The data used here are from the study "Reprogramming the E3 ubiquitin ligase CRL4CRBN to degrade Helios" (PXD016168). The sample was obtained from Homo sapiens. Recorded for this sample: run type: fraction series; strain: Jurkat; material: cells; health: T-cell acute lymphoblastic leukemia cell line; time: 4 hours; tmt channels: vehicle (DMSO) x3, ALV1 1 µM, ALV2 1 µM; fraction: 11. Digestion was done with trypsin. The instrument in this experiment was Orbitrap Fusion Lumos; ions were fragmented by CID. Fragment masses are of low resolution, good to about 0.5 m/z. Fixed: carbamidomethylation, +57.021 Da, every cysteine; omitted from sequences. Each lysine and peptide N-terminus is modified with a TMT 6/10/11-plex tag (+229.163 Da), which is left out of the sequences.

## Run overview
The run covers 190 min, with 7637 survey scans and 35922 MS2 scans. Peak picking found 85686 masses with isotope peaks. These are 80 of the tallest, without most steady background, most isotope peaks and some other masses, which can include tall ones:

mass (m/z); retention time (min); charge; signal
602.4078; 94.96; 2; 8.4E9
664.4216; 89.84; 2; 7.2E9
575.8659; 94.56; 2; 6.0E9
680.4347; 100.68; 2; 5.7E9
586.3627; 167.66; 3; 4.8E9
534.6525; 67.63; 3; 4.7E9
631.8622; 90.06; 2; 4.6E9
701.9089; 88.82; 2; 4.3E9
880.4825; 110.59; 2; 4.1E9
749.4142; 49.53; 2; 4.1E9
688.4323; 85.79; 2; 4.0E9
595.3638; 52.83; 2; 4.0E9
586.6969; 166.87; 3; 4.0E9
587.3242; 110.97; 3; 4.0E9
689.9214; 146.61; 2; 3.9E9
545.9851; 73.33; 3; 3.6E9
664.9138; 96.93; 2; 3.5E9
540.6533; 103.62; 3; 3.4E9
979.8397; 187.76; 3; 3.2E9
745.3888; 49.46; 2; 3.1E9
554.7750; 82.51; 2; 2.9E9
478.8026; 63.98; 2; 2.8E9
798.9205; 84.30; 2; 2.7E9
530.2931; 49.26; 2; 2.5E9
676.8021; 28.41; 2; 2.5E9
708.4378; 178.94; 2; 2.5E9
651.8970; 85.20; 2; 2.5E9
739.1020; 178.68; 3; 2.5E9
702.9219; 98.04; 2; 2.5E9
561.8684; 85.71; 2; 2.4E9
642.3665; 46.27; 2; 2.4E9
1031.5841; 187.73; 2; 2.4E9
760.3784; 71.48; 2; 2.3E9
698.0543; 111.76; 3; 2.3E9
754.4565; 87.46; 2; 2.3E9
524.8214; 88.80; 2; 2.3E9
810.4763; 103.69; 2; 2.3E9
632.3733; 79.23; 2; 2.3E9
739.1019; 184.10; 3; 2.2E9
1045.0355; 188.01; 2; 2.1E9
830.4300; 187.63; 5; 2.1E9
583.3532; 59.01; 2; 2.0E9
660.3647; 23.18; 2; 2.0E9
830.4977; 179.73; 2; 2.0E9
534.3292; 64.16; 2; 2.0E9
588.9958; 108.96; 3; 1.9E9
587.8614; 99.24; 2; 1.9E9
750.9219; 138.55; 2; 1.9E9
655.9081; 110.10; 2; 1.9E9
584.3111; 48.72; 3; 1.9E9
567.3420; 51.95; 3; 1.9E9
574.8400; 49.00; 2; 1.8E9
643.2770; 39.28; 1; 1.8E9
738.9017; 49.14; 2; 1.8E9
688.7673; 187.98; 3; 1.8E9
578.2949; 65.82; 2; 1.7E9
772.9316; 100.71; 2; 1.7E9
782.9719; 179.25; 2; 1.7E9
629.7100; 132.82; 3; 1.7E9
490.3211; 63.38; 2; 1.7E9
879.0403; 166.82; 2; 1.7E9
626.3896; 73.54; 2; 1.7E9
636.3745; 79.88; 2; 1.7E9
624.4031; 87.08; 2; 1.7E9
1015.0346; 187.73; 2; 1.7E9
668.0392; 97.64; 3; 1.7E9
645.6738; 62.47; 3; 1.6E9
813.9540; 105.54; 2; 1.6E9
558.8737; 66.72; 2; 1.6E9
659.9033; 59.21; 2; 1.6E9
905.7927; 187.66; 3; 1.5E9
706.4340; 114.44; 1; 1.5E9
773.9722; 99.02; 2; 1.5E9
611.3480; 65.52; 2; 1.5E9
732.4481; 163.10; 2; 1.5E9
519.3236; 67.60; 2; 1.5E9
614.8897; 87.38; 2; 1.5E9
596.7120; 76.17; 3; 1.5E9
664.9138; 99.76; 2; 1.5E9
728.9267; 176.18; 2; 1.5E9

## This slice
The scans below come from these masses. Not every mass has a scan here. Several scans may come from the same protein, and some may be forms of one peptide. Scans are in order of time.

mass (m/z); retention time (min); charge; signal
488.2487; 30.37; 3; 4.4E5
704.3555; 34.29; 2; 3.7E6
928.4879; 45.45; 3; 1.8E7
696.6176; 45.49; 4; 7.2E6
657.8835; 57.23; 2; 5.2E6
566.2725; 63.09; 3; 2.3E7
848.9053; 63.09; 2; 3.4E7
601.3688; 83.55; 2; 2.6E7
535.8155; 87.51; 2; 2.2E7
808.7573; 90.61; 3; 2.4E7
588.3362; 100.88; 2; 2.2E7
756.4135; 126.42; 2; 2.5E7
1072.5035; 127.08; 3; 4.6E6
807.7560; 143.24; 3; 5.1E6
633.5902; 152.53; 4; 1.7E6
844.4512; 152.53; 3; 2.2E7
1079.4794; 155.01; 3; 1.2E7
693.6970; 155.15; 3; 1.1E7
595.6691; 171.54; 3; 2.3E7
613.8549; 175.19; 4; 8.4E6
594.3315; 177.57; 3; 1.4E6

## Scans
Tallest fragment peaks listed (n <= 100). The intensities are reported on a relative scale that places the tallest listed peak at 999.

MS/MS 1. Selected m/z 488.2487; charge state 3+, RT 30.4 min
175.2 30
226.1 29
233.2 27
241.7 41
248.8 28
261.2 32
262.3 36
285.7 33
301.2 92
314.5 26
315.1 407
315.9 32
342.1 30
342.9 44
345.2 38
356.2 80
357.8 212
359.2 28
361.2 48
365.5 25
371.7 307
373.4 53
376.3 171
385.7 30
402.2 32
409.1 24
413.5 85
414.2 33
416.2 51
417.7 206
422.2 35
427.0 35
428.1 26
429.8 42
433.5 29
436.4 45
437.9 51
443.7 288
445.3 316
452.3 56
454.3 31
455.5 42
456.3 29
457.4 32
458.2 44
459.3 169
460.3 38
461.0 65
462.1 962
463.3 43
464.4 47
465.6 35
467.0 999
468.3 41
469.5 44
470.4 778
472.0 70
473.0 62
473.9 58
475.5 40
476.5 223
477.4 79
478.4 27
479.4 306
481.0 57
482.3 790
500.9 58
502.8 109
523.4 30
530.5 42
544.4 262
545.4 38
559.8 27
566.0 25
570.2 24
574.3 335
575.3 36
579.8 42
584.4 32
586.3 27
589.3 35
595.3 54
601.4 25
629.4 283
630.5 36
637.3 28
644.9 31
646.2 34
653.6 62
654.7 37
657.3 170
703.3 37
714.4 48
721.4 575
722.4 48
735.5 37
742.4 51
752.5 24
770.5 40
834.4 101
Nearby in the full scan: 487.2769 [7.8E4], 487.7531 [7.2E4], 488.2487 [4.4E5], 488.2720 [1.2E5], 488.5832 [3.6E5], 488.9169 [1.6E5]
Leading candidate: DHFLM[Oxidation]DGQVR (very strong)
What each peak is: {"175.2": "y1", "315.1": "b3^2", "345.2": "b1", "371.7": "b4^2", "402.2": "y3", "417.7": "y7^2", "445.3": "b5^2", "454.3": "a2", "459.3": "y4", "460.3": "y4 M+1", "482.3": "b2", "502.8": "b6^2", "574.3": "y5", "575.3": "y5 M+1", "629.4": "b3", "630.5": "b3 M+1", "721.4": "y6", "722.4": "y6 M+1", "742.4": "b4", "834.4": "y7"}

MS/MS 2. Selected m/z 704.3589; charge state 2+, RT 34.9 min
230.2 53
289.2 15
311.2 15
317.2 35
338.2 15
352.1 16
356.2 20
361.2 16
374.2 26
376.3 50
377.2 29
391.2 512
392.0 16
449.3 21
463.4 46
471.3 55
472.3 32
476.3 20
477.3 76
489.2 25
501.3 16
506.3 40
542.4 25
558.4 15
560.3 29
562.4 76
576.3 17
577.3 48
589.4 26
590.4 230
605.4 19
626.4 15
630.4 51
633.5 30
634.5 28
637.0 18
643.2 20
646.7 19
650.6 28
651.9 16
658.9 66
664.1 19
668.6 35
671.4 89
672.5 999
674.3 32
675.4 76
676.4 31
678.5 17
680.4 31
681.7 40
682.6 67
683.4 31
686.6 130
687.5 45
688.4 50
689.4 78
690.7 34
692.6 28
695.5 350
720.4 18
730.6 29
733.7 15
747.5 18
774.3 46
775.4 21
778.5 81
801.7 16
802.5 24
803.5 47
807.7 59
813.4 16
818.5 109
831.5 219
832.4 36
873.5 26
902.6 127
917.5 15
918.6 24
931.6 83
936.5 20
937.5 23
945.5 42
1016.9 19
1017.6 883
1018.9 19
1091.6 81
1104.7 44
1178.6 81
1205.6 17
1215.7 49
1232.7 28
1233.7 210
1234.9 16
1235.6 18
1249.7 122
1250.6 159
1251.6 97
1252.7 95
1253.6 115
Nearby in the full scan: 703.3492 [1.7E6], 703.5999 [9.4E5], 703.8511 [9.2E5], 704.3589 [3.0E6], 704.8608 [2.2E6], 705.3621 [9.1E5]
Leading candidate: SCLLQADSER (very strong)
What each peak is: {"317.2": "b1", "374.2": "y3-NH3", "391.2": "y3", "392.0": "y3 M+1", "449.3": "a2", "477.3": "b2", "489.2": "y4-NH3", "506.3": "y4", "560.3": "y5-NH3", "562.4": "a3", "577.3": "y5", "590.4": "b3", "675.4": "a4", "688.4": "y6-NH3", "695.5": "precursor-H2O^2", "803.5": "a5", "818.5": "y7", "831.5": "b5", "832.4": "b5 M+1", "902.6": "b6", "931.6": "y8", "1017.6": "b7", "1091.6": "y9", "1104.7": "b8", "1215.7": "b9-H2O", "1233.7": "b9", "1234.9": "b9 M+1"}

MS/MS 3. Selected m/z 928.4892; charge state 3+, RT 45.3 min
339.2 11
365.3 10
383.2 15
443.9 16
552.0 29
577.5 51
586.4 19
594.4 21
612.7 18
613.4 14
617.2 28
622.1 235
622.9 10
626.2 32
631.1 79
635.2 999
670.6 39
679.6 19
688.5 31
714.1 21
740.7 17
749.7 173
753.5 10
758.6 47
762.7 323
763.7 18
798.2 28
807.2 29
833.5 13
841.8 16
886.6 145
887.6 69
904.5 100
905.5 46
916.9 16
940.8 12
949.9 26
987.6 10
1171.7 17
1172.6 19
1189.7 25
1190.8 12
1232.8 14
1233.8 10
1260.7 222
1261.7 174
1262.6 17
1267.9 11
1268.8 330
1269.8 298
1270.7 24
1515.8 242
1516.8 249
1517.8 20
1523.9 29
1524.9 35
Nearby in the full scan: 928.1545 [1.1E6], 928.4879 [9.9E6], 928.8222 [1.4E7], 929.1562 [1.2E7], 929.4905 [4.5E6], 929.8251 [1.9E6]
Leading candidate: AQTSTDAPTSAPSAPPSTPTPSAGK (very strong)
What each peak is: {"552.0": "b9^2", "631.1": "b11^2", "635.2": "y11^2", "688.5": "y5", "749.7": "b14-H2O^2", "758.6": "b14^2", "762.7": "y14^2", "807.2": "b15^2", "833.5": "b6", "886.6": "y7", "904.5": "b7", "905.5": "b7 M+1", "1189.7": "b10", "1190.8": "b10 M+1", "1260.7": "b11", "1261.7": "b11 M+1", "1268.8": "y11", "1269.8": "y11 M+1", "1515.8": "b14", "1516.8": "b14 M+1", "1523.9": "y14"}

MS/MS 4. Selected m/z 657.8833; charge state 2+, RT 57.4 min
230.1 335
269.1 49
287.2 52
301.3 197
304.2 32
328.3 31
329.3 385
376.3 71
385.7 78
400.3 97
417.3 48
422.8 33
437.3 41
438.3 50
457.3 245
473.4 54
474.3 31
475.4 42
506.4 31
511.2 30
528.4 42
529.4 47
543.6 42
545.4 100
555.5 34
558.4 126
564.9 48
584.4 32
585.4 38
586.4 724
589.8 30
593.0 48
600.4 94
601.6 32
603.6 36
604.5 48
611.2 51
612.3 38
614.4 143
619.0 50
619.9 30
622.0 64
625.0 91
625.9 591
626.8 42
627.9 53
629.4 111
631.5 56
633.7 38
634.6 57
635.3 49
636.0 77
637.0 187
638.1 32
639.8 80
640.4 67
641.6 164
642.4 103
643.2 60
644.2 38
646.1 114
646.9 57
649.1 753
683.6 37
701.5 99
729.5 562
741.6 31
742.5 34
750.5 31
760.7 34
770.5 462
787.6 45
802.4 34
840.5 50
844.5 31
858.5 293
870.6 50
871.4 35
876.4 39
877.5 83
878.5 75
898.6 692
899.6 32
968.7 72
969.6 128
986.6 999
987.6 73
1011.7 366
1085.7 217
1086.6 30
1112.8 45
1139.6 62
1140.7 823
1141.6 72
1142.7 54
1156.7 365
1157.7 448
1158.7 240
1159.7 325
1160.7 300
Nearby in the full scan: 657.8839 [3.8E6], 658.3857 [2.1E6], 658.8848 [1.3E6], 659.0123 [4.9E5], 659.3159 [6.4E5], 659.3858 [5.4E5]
Leading candidate: VQEALQIER (very strong)
What each peak is: {"287.2": "y2-NH3", "301.3": "a1", "304.2": "y2", "329.3": "b1", "400.3": "y3-NH3", "417.3": "y3", "457.3": "b2", "528.4": "y4-NH3", "545.4": "y4", "558.4": "a3", "586.4": "b3", "629.4": "a4", "649.1": "precursor-H2O^2", "729.5": "y6", "742.5": "a5", "770.5": "b5", "840.5": "y7-H2O", "858.5": "y7", "870.6": "a6", "898.6": "b6", "899.6": "b6 M+1", "969.6": "y8-NH3", "986.6": "y8", "987.6": "y8 M+1", "1011.7": "b7", "1140.7": "b8", "1141.6": "b8 M+1"}

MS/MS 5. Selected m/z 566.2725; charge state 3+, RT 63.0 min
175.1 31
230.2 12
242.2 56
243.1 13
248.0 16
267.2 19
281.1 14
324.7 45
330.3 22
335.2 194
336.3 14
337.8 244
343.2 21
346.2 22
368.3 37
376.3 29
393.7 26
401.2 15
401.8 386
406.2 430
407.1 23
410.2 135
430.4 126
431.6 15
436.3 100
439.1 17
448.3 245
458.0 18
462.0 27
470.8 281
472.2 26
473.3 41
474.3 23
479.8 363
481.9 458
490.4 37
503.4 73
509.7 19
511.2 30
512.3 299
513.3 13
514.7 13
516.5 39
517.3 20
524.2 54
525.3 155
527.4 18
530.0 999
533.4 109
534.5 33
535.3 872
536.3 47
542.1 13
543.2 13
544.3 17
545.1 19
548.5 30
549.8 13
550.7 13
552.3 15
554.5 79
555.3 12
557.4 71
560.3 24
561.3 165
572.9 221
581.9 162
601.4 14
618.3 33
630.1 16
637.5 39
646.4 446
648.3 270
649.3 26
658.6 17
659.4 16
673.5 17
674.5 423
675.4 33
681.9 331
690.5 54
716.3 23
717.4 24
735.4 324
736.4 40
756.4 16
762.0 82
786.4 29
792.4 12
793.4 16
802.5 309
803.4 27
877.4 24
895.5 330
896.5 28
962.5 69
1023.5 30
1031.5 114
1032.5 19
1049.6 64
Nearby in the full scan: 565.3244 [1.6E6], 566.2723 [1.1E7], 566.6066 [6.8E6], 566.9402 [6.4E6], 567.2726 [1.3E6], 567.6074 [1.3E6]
Leading candidate: EAMIQCSLEACR (very strong)
What each peak is: {"175.1": "y1", "324.7": "y5^2", "335.2": "y2", "337.8": "b4^2", "368.3": "y6^2", "401.8": "b5^2", "406.2": "y3", "407.1": "y3 M+1", "430.4": "b2", "448.3": "y7^2", "481.9": "b6^2", "512.3": "y8^2", "525.3": "b7^2", "533.4": "a3", "535.3": "y4", "536.3": "y4 M+1", "561.3": "b3", "572.9": "b8-H2O^2", "581.9": "b8^2", "646.4": "b9^2", "648.3": "y5", "649.3": "y5 M+1", "674.5": "b4", "675.4": "b4 M+1", "681.9": "b10^2", "717.4": "y6-H2O", "735.4": "y6", "736.4": "y6 M+1", "762.0": "b11^2", "802.5": "b5", "803.4": "b5 M+1", "877.4": "y7-H2O", "895.5": "y7", "896.5": "y7 M+1", "962.5": "b6", "1023.5": "y8", "1031.5": "b7-H2O", "1049.6": "b7"}

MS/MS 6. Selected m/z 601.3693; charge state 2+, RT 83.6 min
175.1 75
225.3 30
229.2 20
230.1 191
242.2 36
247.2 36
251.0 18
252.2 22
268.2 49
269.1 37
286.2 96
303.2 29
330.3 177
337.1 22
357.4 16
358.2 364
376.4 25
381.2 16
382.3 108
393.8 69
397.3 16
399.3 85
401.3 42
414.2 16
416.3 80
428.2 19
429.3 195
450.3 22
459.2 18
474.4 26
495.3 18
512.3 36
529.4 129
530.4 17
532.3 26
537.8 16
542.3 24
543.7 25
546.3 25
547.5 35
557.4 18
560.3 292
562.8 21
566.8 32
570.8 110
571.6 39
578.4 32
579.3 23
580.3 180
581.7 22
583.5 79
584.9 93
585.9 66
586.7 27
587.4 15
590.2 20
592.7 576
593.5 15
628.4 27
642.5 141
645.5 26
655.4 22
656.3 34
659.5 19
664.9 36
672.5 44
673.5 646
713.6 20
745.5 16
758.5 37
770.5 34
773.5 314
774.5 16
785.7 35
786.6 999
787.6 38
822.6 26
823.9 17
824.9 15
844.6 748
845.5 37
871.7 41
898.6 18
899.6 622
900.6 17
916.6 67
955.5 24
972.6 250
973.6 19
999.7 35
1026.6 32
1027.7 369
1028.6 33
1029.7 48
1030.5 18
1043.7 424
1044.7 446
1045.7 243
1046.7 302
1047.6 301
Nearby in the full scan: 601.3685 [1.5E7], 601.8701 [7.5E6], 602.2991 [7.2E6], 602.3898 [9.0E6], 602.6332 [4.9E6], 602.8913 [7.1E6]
Leading candidate: QAMLLLQR (very strong)
What each peak is: {"175.1": "y1", "286.2": "y2-NH3", "303.2": "y2", "330.3": "a1", "358.2": "b1", "399.3": "y3-NH3", "401.3": "a2", "416.3": "y3", "429.3": "b2", "512.3": "y4-NH3", "529.4": "y4", "530.4": "y4 M+1", "532.3": "a3", "542.3": "b3-H2O", "560.3": "b3", "592.7": "precursor-H2O^2", "642.5": "y5", "645.5": "a4", "655.4": "b4-H2O", "673.5": "b4", "773.5": "y6", "774.5": "y6 M+1", "786.6": "b5", "787.6": "b5 M+1", "844.6": "y7", "845.5": "y7 M+1", "871.7": "a6", "899.6": "b6", "900.6": "b6 M+1", "999.7": "a7", "1027.7": "b7", "1028.6": "b7 M+1"}

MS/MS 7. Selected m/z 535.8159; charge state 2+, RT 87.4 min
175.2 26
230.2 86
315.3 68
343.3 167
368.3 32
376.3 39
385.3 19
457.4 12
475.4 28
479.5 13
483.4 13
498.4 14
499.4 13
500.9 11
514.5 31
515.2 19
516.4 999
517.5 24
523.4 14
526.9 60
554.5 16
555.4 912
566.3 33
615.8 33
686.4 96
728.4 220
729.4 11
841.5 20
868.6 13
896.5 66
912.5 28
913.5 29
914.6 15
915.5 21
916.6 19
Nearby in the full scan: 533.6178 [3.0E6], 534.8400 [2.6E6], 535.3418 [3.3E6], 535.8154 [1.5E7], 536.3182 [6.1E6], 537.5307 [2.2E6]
Leading candidate: LPDMPLR (very strong)
What each peak is: {"175.2": "y1", "315.3": "a1", "343.3": "b1", "368.3": "y3-NH3", "385.3": "y3", "516.4": "y4", "517.5": "y4 M+1", "526.9": "precursor-H2O^2", "555.4": "b3", "686.4": "b4", "728.4": "y6", "729.4": "y6 M+1", "896.5": "b6"}

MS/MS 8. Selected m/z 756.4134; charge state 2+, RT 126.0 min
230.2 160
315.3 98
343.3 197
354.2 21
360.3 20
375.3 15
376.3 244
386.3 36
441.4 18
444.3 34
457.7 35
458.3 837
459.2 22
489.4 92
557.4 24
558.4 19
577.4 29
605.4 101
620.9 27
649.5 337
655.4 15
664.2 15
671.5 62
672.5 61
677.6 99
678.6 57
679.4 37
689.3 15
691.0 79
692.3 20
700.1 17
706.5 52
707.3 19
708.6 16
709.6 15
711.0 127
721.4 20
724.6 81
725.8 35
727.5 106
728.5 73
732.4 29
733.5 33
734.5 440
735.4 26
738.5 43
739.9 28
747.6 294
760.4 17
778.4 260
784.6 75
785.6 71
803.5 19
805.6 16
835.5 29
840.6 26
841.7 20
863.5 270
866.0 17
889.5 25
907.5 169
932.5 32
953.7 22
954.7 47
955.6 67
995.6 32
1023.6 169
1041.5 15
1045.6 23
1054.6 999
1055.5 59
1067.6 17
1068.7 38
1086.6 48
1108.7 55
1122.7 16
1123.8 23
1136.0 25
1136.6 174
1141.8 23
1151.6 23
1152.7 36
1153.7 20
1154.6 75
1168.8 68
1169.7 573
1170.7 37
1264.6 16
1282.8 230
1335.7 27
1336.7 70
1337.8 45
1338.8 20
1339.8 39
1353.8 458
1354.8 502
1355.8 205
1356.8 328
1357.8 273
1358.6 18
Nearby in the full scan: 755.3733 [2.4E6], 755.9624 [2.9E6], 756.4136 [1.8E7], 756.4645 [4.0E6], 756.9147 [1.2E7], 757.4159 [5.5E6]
Leading candidate: LDFEECLK (very strong)
What each peak is: {"315.3": "a1", "343.3": "b1", "376.3": "y1", "458.3": "b2", "459.2": "b2 M+1", "489.4": "y2", "577.4": "a3", "605.4": "b3", "649.5": "y3", "706.5": "a4", "734.5": "b4", "735.4": "b4 M+1", "747.6": "precursor-H2O^2", "778.4": "y4", "835.5": "a5", "863.5": "b5", "889.5": "y5-H2O", "907.5": "y5", "1023.6": "b6", "1054.6": "y6", "1055.5": "y6 M+1", "1136.6": "b7", "1151.6": "y7-H2O", "1152.7": "y7-NH3", "1153.7": "y7-NH3 M+1", "1169.7": "y7", "1170.7": "y7 M+1"}

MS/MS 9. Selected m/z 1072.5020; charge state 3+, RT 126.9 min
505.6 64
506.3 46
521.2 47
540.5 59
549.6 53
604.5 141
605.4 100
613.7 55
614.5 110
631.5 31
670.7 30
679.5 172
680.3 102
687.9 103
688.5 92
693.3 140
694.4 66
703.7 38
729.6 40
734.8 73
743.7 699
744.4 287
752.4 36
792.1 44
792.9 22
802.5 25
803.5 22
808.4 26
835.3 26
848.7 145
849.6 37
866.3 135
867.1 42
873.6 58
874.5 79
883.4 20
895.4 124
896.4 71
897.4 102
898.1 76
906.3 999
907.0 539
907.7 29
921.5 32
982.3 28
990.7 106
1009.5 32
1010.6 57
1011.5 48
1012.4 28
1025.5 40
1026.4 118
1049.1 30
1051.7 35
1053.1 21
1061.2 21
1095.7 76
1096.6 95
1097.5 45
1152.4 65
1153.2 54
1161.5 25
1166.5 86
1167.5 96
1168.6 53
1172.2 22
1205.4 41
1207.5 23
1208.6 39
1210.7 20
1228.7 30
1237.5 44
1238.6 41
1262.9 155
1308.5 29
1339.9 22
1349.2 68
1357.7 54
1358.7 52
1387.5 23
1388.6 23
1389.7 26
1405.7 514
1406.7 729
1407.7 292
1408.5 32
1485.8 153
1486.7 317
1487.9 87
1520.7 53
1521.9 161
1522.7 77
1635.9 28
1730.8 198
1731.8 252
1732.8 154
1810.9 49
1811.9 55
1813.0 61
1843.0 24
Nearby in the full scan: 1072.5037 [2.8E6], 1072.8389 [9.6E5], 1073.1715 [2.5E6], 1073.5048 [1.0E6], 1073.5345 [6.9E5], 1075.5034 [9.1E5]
Leading candidate: FQVPTAHSEMQPLDPAAASISDGDCDAR (very strong)
What each peak is: {"521.2": "y4", "604.5": "b3", "679.5": "b10^2", "693.3": "y6", "743.7": "b11^2", "802.5": "b5", "808.4": "y7", "848.7": "b13^2", "866.3": "y17^2", "873.6": "b6", "895.4": "y8", "896.4": "y8 M+1", "906.3": "b14^2", "1010.6": "b7", "1025.5": "b17^2", "1061.2": "b18^2", "1166.5": "y11", "1172.2": "y22^2", "1207.5": "y23^2", "1237.5": "y12", "1238.6": "y12 M+1", "1308.5": "y13", "1357.7": "b10", "1358.7": "b10 M+1", "1405.7": "y14", "1485.8": "b11", "1520.7": "y15", "1730.8": "y17", "1731.8": "y17 M+1", "1810.9": "b14", "1811.9": "b14 M+1"}

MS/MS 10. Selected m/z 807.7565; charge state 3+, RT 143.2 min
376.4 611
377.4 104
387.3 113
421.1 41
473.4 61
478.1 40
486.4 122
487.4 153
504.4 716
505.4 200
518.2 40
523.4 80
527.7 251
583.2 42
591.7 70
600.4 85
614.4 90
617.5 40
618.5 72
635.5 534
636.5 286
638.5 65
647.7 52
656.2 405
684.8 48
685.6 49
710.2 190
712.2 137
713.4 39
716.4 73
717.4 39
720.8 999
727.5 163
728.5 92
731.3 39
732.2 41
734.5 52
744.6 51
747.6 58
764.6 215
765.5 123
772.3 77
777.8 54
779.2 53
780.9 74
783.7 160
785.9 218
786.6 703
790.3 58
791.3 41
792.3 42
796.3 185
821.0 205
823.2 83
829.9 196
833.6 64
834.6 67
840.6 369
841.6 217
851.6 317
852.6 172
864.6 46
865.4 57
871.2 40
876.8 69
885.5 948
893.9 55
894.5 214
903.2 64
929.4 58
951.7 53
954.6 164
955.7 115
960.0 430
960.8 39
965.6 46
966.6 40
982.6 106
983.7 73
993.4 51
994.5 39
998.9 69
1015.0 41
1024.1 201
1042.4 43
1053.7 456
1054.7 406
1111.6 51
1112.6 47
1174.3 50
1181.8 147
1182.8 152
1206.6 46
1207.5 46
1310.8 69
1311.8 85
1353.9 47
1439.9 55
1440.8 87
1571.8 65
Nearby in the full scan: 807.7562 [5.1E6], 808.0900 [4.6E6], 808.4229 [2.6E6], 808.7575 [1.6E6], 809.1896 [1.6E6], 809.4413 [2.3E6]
Leading candidate: QQQLLNVQEEMSEMQK (very strong)
What each peak is: {"376.4": "y1", "377.4": "y1 M+1", "486.4": "b2", "487.4": "y2-NH3", "504.4": "y2", "505.4": "y2 M+1", "614.4": "b3", "617.5": "y3-H2O", "635.5": "y3", "636.5": "y3 M+1", "656.2": "b9^2", "684.8": "y9^2", "720.8": "b10^2", "727.5": "b4", "728.5": "b4 M+1", "734.5": "y10^2", "764.6": "y4", "765.5": "y4 M+1", "785.9": "b11^2", "833.6": "y5-H2O", "840.6": "b5", "841.6": "b5 M+1", "851.6": "y5", "852.6": "y5 M+1", "954.6": "b6", "955.7": "b6 M+1", "960.0": "b14^2", "982.6": "y6", "983.7": "y6 M+1", "1053.7": "b7", "1111.6": "y7", "1181.8": "b8", "1310.8": "b9", "1439.9": "b10"}

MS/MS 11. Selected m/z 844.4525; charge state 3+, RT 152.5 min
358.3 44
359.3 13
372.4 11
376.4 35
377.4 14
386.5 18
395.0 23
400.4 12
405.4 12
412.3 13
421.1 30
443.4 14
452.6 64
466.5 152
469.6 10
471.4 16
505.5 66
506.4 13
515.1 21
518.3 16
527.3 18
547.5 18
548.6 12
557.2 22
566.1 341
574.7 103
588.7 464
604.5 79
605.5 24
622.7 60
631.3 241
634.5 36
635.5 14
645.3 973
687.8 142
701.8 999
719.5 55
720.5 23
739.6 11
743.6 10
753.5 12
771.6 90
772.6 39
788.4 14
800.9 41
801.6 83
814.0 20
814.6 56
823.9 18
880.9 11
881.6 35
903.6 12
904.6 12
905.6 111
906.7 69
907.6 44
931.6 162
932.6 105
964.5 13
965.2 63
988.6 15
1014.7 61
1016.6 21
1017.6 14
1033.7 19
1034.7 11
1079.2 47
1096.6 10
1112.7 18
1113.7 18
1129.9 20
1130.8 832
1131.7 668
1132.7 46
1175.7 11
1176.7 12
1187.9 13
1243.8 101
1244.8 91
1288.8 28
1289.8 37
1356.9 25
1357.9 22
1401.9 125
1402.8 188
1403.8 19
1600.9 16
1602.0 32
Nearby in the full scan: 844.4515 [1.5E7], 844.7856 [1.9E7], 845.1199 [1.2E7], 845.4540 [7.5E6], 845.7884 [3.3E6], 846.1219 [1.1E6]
Leading candidate: AVFSHCPFLLPQGEDVEK (very strong)
What each peak is: {"376.4": "y1", "466.5": "b6^2", "505.5": "y2", "506.4": "y2 M+1", "515.1": "b7^2", "566.1": "y8^2", "588.7": "b8^2", "604.5": "y3", "605.5": "y3 M+1", "622.7": "y9^2", "634.5": "b4", "635.5": "b4 M+1", "645.3": "b9^2", "701.8": "b10^2", "719.5": "y4", "720.5": "y4 M+1", "771.6": "b5", "772.6": "b5 M+1", "800.9": "y12^2", "905.6": "y6", "906.7": "y6 M+1", "931.6": "b6", "932.6": "b6 M+1", "1016.6": "y7-NH3", "1017.6": "y7-NH3 M+1", "1130.8": "y8", "1131.7": "y8 M+1", "1243.8": "y9", "1244.8": "y9 M+1", "1288.8": "b9", "1356.9": "y10", "1357.9": "y10 M+1", "1401.9": "b10"}

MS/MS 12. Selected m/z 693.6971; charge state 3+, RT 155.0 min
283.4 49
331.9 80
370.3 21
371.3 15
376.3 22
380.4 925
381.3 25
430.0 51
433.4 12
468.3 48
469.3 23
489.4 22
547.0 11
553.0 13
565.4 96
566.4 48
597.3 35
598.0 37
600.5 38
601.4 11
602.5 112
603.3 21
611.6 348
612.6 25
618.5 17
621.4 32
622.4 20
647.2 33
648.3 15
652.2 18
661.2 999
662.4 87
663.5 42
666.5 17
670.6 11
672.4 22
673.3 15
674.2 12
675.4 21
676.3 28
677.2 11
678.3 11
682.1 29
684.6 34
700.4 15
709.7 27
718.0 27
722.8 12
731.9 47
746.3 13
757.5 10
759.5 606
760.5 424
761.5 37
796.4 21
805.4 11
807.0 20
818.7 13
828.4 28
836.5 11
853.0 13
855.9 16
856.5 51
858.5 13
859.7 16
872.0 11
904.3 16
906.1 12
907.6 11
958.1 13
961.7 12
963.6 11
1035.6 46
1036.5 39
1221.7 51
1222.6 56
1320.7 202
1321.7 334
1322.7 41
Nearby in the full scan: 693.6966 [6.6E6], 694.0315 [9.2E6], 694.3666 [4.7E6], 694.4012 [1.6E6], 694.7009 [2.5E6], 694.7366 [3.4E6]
Leading candidate: DLYPDSDWVPPPPPVR (very strong)
What each peak is: {"283.4": "y5^2", "331.9": "y6^2", "380.4": "y7^2", "430.0": "y8^2", "468.3": "y4", "565.4": "y5", "566.4": "y5 M+1", "602.5": "b8-H2O^2", "611.6": "b8^2", "621.4": "b3", "661.2": "b9^2", "662.4": "y6", "663.5": "y6 M+1", "672.4": "y12-H2O^2", "759.5": "y7", "858.5": "y8", "1035.6": "b7", "1221.7": "b8", "1320.7": "b9"}

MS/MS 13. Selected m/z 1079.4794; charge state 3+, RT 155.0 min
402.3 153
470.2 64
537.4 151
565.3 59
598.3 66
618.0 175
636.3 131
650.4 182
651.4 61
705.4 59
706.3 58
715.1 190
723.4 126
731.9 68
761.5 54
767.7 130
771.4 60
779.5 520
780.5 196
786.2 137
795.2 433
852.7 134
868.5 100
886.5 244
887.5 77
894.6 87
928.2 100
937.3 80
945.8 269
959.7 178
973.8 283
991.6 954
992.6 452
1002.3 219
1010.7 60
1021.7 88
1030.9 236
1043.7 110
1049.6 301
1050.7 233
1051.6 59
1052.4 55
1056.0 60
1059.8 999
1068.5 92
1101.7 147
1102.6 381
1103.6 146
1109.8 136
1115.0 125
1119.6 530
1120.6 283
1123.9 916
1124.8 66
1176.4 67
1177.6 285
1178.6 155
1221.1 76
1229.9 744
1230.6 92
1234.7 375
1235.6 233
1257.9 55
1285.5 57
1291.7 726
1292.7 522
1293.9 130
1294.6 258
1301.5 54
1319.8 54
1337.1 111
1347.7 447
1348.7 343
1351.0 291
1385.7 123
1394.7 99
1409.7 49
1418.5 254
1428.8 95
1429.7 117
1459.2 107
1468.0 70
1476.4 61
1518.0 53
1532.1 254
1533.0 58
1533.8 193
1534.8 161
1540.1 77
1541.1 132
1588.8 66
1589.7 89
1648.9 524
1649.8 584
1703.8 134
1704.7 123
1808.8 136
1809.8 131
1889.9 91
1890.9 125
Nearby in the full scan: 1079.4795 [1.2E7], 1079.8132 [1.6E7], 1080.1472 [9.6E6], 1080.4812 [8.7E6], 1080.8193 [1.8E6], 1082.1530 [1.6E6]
Leading candidate: GDYASYYQGLWDCHGDQPDELSFQR (very strong)
What each peak is: {"402.3": "b2", "537.4": "y4", "565.3": "b3", "618.0": "y10^2 or b9^2", "636.3": "b4", "650.4": "y5", "651.4": "y5 M+1", "705.4": "b5-H2O", "715.1": "y12^2", "723.4": "b5", "761.5": "y6-H2O", "779.5": "y6", "780.5": "y6 M+1", "795.2": "y13^2", "852.7": "y14^2", "868.5": "b6-H2O", "886.5": "b6", "887.5": "b6 M+1", "894.6": "y7", "945.8": "y15^2", "973.8": "b14^2", "991.6": "y8", "992.6": "y8 M+1", "1002.3": "y16^2 or b15^2", "1030.9": "y17^2", "1049.6": "b7", "1050.7": "b7 M+1", "1059.8": "b16^2", "1101.7": "y9-H2O", "1102.6": "y9-NH3", "1103.6": "y9-NH3 M+1", "1119.6": "y9", "1120.6": "y9 M+1", "1123.9": "b17^2", "1176.4": "y19^2", "1177.6": "b8", "1178.6": "b8 M+1", "1229.9": "b19^2", "1234.7": "y10 or b9", "1257.9": "y20^2", "1291.7": "y11", "1292.7": "y11 M+1", "1301.5": "y21^2", "1319.8": "a10", "1337.1": "y22^2", "1347.7": "b10", "1348.7": "b10 M+1", "1351.0": "b21^2", "1418.5": "y23^2", "1428.8": "y12", "1468.0": "b23^2", "1532.1": "b24^2", "1533.8": "b11", "1534.8": "b11 M+1", "1588.8": "y13", "1648.9": "b12", "1649.8": "b12 M+1", "1703.8": "y14", "1704.7": "y14 M+1", "1808.8": "b13", "1809.8": "b13 M+1", "1889.9": "y15", "1890.9": "y15 M+1"}

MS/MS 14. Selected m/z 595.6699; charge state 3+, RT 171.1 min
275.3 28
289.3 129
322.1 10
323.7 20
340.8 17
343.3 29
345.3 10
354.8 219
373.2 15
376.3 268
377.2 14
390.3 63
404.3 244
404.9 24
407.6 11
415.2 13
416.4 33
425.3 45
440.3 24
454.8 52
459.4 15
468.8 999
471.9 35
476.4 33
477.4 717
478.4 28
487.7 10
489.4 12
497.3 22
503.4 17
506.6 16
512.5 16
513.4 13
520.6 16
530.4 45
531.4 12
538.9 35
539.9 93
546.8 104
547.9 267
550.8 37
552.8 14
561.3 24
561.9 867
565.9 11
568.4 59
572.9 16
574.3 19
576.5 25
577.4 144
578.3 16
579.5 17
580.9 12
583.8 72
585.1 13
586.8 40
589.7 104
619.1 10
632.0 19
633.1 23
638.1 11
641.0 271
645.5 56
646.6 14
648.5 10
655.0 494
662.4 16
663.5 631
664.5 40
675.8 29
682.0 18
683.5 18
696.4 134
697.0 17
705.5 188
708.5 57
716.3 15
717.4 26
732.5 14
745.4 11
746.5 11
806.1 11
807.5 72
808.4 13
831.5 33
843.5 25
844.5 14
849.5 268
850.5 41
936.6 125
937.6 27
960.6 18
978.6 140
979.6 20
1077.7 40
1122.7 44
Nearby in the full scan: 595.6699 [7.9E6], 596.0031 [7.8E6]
Leading candidate: LPHMVEWWTK (very strong)
What each peak is: {"289.3": "b3^2", "343.3": "b1", "354.8": "b4^2", "376.3": "y1", "377.2": "y1 M+1", "404.3": "b5^2", "425.3": "y4^2", "440.3": "b2", "468.8": "b6^2", "477.4": "y2", "478.4": "y2 M+1", "530.4": "y6-H2O^2", "561.9": "b7^2", "577.4": "b3", "578.3": "b3 M+1", "589.7": "precursor-H2O^3", "645.5": "y3-H2O", "646.6": "y3-H2O M+1", "655.0": "b8^2", "663.5": "y3", "696.4": "b9-H2O^2", "705.5": "b9^2", "708.5": "b4", "807.5": "b5", "808.4": "b5 M+1", "831.5": "y4-H2O", "849.5": "y4", "850.5": "y4 M+1", "936.6": "b6", "937.6": "b6 M+1", "978.6": "y5", "979.6": "y5 M+1", "1077.7": "y6", "1122.7": "b7"}

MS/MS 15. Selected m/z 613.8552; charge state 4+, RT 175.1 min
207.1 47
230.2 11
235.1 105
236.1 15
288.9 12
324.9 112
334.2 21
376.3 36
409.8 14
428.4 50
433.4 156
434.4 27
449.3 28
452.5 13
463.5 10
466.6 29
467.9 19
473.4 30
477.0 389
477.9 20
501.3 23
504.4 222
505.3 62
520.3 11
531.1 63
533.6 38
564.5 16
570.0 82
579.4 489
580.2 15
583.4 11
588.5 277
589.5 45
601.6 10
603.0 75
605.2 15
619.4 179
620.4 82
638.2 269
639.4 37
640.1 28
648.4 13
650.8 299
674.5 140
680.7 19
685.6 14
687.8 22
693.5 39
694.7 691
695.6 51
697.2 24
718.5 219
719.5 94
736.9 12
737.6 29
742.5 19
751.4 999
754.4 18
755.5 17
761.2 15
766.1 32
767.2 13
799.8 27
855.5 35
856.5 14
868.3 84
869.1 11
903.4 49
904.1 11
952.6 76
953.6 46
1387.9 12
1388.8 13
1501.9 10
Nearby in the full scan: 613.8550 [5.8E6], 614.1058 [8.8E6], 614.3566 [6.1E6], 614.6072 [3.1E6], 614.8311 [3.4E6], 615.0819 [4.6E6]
Leading candidate: RFDLGLEDVLIPHVDAGK (very strong)
What each peak is: {"324.9": "b3^2", "376.3": "y1", "428.4": "y6^2", "433.4": "y2", "434.4": "y2 M+1", "466.6": "b6^2", "477.0": "y7^2", "504.4": "y3", "531.1": "b7^2", "579.4": "b13^3", "588.5": "b8^2", "619.4": "y4", "638.2": "b9^2", "648.4": "b3", "650.8": "b15^3", "674.5": "b16^3", "694.7": "b10^2", "697.2": "y11^2", "718.5": "y5", "719.5": "y5 M+1", "751.4": "b11^2", "855.5": "y6", "856.5": "y6 M+1", "868.3": "b13^2", "952.6": "y7", "953.6": "y7 M+1"}

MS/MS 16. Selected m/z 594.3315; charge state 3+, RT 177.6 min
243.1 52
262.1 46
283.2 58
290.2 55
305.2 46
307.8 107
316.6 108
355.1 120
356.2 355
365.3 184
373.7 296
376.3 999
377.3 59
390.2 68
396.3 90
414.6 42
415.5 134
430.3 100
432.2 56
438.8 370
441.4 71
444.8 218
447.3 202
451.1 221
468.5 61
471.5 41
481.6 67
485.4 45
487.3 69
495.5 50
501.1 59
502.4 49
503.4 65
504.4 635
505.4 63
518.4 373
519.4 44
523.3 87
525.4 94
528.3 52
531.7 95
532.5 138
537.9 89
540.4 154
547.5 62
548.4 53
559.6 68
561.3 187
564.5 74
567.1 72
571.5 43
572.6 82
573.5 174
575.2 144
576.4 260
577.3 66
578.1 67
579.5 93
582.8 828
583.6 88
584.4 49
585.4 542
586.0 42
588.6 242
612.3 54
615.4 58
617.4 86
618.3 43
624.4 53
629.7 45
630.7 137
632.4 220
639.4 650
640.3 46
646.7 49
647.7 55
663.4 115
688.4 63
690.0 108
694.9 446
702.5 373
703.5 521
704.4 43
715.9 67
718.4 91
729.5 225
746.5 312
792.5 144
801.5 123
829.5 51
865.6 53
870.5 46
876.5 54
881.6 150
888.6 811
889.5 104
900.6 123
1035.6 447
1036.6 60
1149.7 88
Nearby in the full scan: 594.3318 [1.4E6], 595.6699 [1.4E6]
Leading candidate: VMIEWFNQQK (very strong)
What each peak is: {"376.3": "y1", "377.3": "y1 M+1", "444.8": "b5^2", "447.3": "y5^2", "487.3": "y2-NH3", "504.4": "y2", "505.4": "y2 M+1", "518.4": "b6^2", "540.4": "y6^2", "573.5": "b3", "575.2": "b7^2", "588.6": "precursor-H2O^3", "632.4": "y3", "639.4": "b8^2", "702.5": "b4", "703.5": "b9^2", "746.5": "y4", "870.5": "b5-H2O", "888.6": "b5", "889.5": "b5 M+1", "1035.6": "b6", "1036.6": "b6 M+1", "1149.7": "b7"}

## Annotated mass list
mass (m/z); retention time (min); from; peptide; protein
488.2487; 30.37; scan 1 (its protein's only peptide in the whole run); DHFLM[Oxidation]DGQVR; SEMA4B (rests on one peptide)
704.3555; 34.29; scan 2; SCLLQADSER; ACAP1
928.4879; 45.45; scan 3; AQTSTDAPTSAPSAPPSTPTPSAGK; SUGP1
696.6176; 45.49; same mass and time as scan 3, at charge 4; AQTSTDAPTSAPSAPPSTPTPSAGK; SUGP1
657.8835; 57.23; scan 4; VQEALQIER; CENPE
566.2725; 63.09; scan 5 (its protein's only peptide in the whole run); EAMIQCSLEACR; SLC4A1AP (rests on one peptide)
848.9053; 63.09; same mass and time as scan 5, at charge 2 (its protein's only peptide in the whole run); EAMIQCSLEACR; SLC4A1AP (rests on one peptide)
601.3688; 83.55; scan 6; QAMLLLQR; CEP131
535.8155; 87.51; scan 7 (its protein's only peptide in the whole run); LPDMPLR; MIEF1 (rests on one peptide)
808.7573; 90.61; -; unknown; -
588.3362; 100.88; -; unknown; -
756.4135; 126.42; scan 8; LDFEECLK; ACAP1
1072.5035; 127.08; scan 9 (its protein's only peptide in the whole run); FQVPTAHSEMQPLDPAAASISDGDCDAR; FAM219A (rests on one peptide)
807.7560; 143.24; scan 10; QQQLLNVQEEMSEMQK; CENPE
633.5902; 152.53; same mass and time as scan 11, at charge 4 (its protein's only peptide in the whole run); AVFSHCPFLLPQGEDVEK; DCP2 (rests on one peptide)
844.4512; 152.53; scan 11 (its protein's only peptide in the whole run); AVFSHCPFLLPQGEDVEK; DCP2 (rests on one peptide)
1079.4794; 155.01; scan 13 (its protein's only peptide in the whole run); GDYASYYQGLWDCHGDQPDELSFQR; SKAP1 (rests on one peptide)
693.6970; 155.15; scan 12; DLYPDSDWVPPPPPVR; RBM15
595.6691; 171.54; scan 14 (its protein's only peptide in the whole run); LPHMVEWWTK; NT5C3B (rests on one peptide)
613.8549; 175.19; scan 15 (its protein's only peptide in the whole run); RFDLGLEDVLIPHVDAGK; MAN1A2 (rests on one peptide)
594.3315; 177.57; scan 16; VMIEWFNQQK; TIGD2

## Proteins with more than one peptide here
- Scans 2 and 8: 2 peptides of Arf-GAP with coiled-coil, ANK repeat and PH domain-containing protein 1 (ACAP1, Q15027). These scans cover residues 5-12 and 337-346 of its 740 residues.
- Scans 4 and 10: 2 peptides of Centromere-associated protein E (CENPE, Q02224). These scans cover residues 1140-1155 and 1598-1606 of its 2701 residues.